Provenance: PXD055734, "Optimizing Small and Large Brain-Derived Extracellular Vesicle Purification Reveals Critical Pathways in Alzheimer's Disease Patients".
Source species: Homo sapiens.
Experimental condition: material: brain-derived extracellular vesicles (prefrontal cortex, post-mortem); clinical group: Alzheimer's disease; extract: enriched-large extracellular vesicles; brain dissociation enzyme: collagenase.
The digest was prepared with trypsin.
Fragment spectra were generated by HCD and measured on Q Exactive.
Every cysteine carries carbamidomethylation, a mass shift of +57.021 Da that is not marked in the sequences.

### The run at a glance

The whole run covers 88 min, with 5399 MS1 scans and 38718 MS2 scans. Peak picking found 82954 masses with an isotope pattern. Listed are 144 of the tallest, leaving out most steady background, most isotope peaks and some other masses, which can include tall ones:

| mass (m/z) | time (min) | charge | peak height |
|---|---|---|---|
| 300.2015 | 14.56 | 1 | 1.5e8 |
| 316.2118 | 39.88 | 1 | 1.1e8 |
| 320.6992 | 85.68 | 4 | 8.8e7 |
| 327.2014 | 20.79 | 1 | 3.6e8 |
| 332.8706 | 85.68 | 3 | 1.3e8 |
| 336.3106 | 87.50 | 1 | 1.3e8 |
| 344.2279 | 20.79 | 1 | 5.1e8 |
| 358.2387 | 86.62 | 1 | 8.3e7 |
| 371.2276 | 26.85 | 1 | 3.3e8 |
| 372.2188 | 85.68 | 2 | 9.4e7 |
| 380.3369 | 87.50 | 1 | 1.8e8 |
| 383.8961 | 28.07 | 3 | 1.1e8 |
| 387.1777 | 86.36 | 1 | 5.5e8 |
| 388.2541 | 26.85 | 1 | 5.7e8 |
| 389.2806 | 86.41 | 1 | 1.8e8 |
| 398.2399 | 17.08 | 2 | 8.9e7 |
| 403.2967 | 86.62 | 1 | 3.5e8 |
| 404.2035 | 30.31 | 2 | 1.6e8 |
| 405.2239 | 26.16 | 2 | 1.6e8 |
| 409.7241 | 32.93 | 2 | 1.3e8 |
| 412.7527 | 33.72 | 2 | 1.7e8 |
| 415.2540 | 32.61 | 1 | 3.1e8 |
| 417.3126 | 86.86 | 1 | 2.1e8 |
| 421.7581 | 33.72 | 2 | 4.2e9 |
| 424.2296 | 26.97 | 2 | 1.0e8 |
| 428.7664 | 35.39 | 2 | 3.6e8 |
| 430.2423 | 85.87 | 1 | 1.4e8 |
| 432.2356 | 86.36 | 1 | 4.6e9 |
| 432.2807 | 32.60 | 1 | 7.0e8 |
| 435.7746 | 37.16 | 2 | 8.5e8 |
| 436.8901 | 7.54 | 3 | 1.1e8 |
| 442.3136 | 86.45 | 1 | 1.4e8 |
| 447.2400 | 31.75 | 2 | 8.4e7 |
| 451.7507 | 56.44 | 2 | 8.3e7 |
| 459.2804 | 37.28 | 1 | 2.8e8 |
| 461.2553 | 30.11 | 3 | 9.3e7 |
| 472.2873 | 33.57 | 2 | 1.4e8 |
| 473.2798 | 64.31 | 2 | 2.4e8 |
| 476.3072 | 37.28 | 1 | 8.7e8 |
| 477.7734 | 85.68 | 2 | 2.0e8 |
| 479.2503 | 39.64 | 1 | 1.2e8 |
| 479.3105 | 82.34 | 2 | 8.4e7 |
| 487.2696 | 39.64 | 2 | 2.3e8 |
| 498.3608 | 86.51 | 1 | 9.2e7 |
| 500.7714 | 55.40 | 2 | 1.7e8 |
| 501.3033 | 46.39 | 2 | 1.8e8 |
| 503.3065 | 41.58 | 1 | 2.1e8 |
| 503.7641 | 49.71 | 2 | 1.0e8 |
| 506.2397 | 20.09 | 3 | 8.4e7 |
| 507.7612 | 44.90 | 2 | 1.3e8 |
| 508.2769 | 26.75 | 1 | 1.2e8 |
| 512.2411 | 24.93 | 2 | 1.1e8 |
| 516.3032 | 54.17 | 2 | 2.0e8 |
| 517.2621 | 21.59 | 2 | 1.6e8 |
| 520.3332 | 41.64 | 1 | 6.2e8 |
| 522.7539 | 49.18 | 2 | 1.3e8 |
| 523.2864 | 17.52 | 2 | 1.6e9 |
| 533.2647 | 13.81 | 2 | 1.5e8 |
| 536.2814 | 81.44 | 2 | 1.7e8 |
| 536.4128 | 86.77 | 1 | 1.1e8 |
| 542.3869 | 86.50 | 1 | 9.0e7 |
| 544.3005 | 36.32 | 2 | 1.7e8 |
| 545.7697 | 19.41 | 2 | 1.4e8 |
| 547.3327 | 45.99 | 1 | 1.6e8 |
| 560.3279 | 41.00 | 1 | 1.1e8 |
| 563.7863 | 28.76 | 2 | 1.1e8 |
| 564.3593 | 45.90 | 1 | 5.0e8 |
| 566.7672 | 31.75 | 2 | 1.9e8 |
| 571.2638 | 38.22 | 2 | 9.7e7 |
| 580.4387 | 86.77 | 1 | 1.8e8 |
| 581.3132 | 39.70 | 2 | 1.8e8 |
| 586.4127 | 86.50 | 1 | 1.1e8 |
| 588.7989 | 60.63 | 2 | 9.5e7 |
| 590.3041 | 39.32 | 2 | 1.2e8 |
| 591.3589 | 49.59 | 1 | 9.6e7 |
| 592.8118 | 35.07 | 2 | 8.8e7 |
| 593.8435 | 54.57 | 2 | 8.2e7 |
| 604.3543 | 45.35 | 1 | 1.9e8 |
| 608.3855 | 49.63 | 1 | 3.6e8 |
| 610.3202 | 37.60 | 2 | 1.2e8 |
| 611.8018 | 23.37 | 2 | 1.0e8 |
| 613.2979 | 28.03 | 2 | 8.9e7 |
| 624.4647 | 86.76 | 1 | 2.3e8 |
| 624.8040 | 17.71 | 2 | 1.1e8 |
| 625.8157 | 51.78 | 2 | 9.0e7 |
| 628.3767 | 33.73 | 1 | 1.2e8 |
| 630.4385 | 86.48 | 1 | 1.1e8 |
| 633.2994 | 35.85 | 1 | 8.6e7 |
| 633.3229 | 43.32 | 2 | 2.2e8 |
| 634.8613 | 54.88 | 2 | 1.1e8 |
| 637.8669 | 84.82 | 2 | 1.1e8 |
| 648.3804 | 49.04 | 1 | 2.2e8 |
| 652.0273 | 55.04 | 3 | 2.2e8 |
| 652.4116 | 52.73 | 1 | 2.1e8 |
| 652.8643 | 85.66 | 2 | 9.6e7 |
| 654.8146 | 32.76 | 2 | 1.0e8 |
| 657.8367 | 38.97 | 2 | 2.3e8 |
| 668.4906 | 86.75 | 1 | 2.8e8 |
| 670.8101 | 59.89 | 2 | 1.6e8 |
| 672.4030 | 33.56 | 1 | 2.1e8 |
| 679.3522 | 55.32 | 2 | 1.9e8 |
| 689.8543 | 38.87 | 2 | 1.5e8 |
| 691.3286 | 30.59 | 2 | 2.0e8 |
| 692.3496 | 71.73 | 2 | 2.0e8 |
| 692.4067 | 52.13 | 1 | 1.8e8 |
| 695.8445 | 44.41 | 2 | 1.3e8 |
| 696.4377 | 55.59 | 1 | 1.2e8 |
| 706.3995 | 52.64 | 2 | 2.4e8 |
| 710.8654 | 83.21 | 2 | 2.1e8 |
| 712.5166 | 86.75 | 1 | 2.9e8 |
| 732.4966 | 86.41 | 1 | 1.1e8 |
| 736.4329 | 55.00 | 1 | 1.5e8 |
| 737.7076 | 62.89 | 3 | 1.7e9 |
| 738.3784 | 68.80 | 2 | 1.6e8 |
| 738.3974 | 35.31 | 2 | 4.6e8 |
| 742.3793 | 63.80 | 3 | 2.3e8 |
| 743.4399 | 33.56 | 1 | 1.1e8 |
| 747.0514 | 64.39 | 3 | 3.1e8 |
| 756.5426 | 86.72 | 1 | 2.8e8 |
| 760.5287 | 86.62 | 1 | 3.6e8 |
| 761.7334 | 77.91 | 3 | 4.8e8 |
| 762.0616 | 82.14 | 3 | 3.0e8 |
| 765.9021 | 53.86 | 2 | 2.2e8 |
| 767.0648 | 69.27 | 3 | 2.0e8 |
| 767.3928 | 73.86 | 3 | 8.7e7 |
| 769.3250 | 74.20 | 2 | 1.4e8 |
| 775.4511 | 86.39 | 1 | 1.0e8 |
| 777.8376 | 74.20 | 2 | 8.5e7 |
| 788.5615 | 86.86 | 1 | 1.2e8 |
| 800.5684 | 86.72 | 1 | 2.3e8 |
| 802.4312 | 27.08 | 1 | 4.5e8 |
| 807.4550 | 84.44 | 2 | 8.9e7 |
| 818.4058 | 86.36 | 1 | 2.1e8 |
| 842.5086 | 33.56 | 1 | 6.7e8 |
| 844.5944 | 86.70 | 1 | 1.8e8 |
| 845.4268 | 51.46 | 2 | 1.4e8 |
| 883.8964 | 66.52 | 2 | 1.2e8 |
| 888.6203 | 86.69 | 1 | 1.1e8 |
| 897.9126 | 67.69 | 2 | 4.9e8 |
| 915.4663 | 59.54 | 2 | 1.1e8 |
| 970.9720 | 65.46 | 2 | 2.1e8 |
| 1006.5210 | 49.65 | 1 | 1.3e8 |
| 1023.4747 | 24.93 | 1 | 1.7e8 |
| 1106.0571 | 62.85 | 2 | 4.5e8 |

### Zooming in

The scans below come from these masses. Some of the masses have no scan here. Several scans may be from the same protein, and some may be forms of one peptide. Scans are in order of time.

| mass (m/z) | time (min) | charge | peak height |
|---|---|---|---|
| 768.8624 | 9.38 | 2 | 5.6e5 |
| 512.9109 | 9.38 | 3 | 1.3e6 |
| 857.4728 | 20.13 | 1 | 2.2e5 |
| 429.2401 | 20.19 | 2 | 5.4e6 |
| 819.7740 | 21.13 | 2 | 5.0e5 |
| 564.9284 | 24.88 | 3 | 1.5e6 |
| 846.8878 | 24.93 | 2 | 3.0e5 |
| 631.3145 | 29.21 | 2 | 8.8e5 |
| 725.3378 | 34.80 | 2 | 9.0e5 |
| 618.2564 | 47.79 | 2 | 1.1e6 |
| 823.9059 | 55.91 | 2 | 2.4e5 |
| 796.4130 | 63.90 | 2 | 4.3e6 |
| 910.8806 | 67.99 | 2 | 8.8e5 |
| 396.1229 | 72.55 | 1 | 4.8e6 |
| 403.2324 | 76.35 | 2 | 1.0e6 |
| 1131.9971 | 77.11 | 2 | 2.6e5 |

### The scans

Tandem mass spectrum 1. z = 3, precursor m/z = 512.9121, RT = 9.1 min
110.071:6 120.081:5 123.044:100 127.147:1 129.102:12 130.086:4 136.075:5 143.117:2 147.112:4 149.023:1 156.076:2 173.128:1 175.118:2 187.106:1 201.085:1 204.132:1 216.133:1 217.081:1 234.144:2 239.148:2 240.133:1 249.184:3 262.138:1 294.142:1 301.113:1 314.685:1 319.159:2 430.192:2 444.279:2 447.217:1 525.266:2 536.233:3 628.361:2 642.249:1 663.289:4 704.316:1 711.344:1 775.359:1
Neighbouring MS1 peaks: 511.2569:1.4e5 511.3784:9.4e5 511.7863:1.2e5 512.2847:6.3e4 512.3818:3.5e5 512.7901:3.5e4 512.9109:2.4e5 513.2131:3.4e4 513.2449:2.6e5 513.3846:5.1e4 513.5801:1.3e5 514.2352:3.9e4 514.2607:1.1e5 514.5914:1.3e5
Proposed peptides: {"DKYEPAAVSEQGDK": "99%"}
Ion assignments: 147.112: y1, 262.138: y2, 319.159: y3, 447.217: y4, 663.289: y6, 711.344: y13++, 536.233: b4, 704.316: b6, 775.359: b7, 129.102: y1-H2O, 130.086: y1-NH3, 430.192: y4-NH3, 216.133: a2, 136.075: immonium Y

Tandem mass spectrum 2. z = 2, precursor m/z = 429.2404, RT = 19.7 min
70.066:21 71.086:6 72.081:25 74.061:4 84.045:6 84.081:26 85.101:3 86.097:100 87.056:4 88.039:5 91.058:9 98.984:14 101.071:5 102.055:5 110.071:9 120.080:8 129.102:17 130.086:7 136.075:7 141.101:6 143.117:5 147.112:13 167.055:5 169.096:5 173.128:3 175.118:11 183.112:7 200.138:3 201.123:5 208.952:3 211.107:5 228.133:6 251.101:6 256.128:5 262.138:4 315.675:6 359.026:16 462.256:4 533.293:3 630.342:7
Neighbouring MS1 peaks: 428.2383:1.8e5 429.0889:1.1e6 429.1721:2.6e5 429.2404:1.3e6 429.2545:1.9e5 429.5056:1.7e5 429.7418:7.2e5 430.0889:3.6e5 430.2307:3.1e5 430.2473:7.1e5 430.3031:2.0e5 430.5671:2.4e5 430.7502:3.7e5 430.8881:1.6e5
Proposed peptides: {"INPASLDK": "99%"}
Ion assignments: 147.112: y1, 262.138: y2, 462.256: y4, 533.293: y5, 630.342: y6, 315.675: y6++, 228.133: b2, 129.102: y1-H2O, 130.086: y1-NH3, 211.107: b2-NH3, 200.138: a2, 141.101: int(PA-CO), 169.096: int(PA), 173.128: int(SL-CO), 183.112: int(SL-H2O), 201.123: int(SL), 256.128: int(PAS), 70.066: immonium P, 84.081: immonium K-NH3, 86.097: immonium L/I, 87.056: immonium N, 88.039: immonium D

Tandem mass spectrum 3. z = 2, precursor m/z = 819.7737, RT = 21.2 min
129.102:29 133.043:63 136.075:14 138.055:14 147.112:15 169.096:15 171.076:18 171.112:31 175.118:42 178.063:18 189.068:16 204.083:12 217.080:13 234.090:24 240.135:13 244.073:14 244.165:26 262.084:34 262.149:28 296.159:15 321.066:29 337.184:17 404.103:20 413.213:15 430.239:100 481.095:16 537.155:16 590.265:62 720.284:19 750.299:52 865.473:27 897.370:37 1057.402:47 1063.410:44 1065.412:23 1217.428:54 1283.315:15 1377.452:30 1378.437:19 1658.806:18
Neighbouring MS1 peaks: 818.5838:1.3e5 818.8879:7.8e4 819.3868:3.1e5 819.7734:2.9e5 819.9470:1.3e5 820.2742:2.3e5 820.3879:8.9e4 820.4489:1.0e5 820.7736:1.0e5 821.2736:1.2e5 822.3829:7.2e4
Proposed peptides: {"CTCCCFCCPSAR": "99%"}
Ion assignments: 175.118: y1, 430.239: y4, 590.265: y5, 750.299: y6, 897.370: y7, 1057.402: y8, 1217.428: y9, 1377.452: y10, 262.084: b2, 413.213: y4-NH3, 244.073: b2-H2O, 404.103: b3-H2O, 133.043: a1, 234.090: a2, 321.066: int(CC), 481.095: int(CCC)

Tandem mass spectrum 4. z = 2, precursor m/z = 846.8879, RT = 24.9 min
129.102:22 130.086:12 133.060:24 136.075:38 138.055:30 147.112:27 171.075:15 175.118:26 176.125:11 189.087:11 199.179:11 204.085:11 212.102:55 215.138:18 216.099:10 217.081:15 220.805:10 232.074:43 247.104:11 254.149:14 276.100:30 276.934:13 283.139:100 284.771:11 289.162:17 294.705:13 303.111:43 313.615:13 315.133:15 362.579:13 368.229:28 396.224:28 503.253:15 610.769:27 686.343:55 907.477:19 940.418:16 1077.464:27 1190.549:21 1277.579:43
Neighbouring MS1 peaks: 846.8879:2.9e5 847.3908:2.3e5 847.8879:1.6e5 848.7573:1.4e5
Proposed peptides: {"ACALSIEESCRPGDK": "90%"}
Ion assignments: 147.112: y1, 1077.464: y9, 1190.549: y10, 232.074: b2, 303.111: b3, 1277.579: b11, 129.102: y1-H2O, 130.086: y1-NH3

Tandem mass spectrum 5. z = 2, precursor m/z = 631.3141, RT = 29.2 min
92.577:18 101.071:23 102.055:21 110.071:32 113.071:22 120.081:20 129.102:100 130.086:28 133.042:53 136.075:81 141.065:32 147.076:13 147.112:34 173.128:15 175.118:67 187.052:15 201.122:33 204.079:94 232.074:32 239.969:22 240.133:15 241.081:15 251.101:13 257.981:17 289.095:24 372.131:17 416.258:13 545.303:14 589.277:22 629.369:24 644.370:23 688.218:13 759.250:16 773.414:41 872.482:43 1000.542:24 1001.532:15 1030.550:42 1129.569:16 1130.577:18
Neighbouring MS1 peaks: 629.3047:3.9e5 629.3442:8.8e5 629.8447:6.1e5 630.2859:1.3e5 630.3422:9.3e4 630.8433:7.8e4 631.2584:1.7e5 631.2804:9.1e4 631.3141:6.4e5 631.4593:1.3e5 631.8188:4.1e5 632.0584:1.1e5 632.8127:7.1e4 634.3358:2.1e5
Proposed peptides: {"CAGTVEVEIQR": "99%"}
Ion assignments: 175.118: y1, 416.258: y3, 545.303: y4, 644.370: y5, 773.414: y6, 872.482: y7, 1030.550: y9, 232.074: b2, 289.095: b3, 372.131: b4-H2O, 133.042: a1, 204.079: a2, 101.071: immonium Q, 102.055: immonium E

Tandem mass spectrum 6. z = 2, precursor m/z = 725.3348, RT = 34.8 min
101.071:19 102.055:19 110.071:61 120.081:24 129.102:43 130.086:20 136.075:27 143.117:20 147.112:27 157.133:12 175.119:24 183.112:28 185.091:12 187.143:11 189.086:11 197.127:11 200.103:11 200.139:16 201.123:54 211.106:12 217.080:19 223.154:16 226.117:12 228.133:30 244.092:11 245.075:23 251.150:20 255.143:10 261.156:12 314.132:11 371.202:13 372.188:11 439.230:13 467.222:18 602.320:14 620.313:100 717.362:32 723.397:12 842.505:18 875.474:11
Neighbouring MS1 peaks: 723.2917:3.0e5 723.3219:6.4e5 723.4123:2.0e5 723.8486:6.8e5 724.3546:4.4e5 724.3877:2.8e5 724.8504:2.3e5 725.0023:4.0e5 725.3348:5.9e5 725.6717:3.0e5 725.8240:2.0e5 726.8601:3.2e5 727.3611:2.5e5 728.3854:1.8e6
Proposed peptides: {"KCPEWM(+15.99)NVQNK": "90%"}
Ion assignments: 147.112: y1, 261.156: y2, 602.320: y5, 129.102: y1-H2O, 130.086: y1-NH3, 371.202: y3-H2O, 372.188: y3-NH3, 101.071: immonium Q, 102.055: immonium E

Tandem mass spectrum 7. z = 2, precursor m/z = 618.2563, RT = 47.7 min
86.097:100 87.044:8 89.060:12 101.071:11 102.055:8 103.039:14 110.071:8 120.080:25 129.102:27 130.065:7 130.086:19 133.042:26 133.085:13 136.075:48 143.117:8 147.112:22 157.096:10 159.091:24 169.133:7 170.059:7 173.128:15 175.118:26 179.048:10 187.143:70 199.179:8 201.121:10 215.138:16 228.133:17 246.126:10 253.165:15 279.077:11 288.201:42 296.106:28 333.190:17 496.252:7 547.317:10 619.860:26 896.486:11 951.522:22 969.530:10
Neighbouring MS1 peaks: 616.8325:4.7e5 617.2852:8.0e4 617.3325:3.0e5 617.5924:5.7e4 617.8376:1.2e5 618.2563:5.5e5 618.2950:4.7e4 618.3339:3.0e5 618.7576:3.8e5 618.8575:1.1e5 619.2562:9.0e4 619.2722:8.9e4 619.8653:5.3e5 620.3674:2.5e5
Proposed peptides: {"CYDDSVYWK": "55%", "anything else": "45%"}
Ion assignments: 147.112: y1, 333.190: y2, 496.252: y3, 129.102: y1-H2O, 130.086: y1-NH3, 133.042: a1, 296.106: a2, 136.075: immonium Y, 159.091: immonium W

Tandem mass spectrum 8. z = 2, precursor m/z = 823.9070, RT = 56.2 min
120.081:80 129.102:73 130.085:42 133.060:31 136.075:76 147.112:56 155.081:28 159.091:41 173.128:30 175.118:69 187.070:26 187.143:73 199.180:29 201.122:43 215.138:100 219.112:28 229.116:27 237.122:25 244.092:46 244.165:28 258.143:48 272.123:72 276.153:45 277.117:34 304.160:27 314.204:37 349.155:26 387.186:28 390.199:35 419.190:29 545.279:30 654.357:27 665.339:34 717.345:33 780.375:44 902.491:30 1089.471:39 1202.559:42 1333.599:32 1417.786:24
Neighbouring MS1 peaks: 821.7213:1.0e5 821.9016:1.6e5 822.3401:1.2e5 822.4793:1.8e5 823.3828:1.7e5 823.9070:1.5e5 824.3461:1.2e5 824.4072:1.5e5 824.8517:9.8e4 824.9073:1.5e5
Proposed peptides: {"TLVMLDEQGEQLDR": "90%"}
Ion assignments: 175.118: y1, 717.345: y6, 1089.471: y9, 1202.559: y10, 1333.599: y11, 215.138: b2, 314.204: b3, 187.143: a2

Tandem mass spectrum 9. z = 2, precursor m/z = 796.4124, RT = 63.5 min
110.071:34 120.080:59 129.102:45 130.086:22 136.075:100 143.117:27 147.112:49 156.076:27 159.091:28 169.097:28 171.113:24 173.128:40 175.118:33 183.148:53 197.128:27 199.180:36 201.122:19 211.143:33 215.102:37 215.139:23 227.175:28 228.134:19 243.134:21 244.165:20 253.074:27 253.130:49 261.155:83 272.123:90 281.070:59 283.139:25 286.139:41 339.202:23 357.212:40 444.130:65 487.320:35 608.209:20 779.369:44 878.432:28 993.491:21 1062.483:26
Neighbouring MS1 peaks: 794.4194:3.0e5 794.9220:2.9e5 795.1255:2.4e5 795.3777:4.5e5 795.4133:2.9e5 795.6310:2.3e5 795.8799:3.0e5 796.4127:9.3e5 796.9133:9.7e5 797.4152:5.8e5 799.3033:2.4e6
Proposed peptides: {"VDGLLTCCSVLINK": "90%"}
Ion assignments: 147.112: y1, 261.155: y2, 487.320: y4, 993.491: y8, 215.102: b2, 272.123: b3, 129.102: y1-H2O, 130.086: y1-NH3, 357.212: y3-NH3, 286.139: int(DGL)

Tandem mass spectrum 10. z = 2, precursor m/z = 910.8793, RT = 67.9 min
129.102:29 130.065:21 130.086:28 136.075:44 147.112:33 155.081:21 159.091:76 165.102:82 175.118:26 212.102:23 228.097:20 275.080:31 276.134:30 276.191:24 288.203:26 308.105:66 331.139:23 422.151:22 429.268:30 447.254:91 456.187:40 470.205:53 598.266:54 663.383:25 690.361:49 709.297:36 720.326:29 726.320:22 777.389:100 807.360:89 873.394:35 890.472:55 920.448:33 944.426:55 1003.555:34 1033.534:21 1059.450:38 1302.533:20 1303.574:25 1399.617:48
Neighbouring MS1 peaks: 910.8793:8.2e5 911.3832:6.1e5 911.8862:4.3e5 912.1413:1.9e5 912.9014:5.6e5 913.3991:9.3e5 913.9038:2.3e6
Proposed peptides: {"FCNPGWDAFQGACYK": "99%"}
Ion assignments: 147.112: y1, 470.205: y3, 598.266: y5, 726.320: y6, 873.394: y7, 944.426: y8, 1059.450: y9, 1399.617: y12, 308.105: b2, 422.151: b3, 129.102: y1-H2O, 130.086: y1-NH3, 709.297: y6-NH3, 456.187: int(PGWD), 136.075: immonium Y, 159.091: immonium W

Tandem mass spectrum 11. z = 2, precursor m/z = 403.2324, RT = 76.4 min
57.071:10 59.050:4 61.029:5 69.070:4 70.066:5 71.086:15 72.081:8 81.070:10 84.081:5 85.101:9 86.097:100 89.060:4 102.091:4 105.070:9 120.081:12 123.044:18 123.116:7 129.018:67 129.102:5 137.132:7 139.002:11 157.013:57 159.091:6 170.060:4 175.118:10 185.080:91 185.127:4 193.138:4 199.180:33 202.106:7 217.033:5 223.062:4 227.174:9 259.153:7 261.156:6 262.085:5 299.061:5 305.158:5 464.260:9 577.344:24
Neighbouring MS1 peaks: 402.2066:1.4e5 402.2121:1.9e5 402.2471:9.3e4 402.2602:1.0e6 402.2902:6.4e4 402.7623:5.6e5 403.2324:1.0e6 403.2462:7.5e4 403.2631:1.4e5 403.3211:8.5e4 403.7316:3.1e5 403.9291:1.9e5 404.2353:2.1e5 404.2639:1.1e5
Proposed peptides: {"ILDAAFR": "55%", "anything else": "45%"}
Ion assignments: 175.118: y1, 464.260: y4, 227.174: b2, 305.158: y2-NH3, 199.180: a2, 86.097: immonium L/I, 120.081: immonium F

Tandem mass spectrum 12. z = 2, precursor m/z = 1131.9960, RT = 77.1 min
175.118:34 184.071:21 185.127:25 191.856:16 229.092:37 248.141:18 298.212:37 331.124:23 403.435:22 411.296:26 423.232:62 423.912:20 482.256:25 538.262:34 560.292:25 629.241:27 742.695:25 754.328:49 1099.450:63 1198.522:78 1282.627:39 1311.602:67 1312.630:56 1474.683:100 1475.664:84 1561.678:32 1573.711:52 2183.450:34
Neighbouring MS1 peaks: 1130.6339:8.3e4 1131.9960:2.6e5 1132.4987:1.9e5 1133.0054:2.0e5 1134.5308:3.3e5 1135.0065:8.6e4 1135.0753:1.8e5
Proposed peptides: {"NNSDQMVYIVTEDTDDFTR": "99%"}
Ion assignments: 175.118: y1, 423.232: y3, 538.262: y4, 754.328: y6, 1099.450: y9, 1198.522: y10, 1311.602: y11, 1474.683: y12, 1573.711: y13, 229.092: b2, 331.124: int(SDQ)

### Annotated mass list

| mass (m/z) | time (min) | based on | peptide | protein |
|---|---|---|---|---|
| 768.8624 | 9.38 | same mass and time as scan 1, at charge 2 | DKYEPAAVSEQGDK | ATP1A1 |
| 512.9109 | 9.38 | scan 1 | DKYEPAAVSEQGDK | ATP1A1 |
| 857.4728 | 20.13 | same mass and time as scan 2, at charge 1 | INPASLDK | CD163 |
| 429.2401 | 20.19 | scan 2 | INPASLDK | CD163 |
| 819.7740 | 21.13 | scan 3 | CTCCCFCCPSAR | PLSCR4 |
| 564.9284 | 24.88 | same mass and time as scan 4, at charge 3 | ACALSIEESCRPGDK | SDHA |
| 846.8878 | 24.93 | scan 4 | ACALSIEESCRPGDK | SDHA |
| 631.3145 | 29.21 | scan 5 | CAGTVEVEIQR | CD163 |
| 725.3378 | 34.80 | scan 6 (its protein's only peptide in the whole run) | KCPEWM(+15.99)NVQNK | WRN (rests on one peptide) |
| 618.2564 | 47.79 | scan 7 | CYDDSVYWK (uncertain) | RHAG, if the peptide is right |
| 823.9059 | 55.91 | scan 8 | TLVMLDEQGEQLDR | a variant or close relative of SNAP25 |
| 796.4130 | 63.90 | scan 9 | VDGLLTCCSVLINK | DDAH1 |
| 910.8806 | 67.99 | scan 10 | FCNPGWDAFQGACYK | BCAN |
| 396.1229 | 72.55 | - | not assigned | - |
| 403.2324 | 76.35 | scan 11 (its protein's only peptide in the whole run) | ILDAAFR (uncertain) | LRRC31, if the peptide is right (rests on one peptide) |
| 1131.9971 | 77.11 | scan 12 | NNSDQMVYIVTEDTDDFTR | PLSCR4 |

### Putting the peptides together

- Scans 2 and 5: 2 peptides of Scavenger receptor cysteine-rich type 1 protein M130 (CD163, Q86VB7). These scans cover residues 382-392 and 875-882 of its 1156 residues.
- Scans 3 and 12: 2 peptides of Phospholipid scramblase 4 (PLSCR4, Q9NRQ2). These scans cover residues 147-165 and 195-206 of its 329 residues.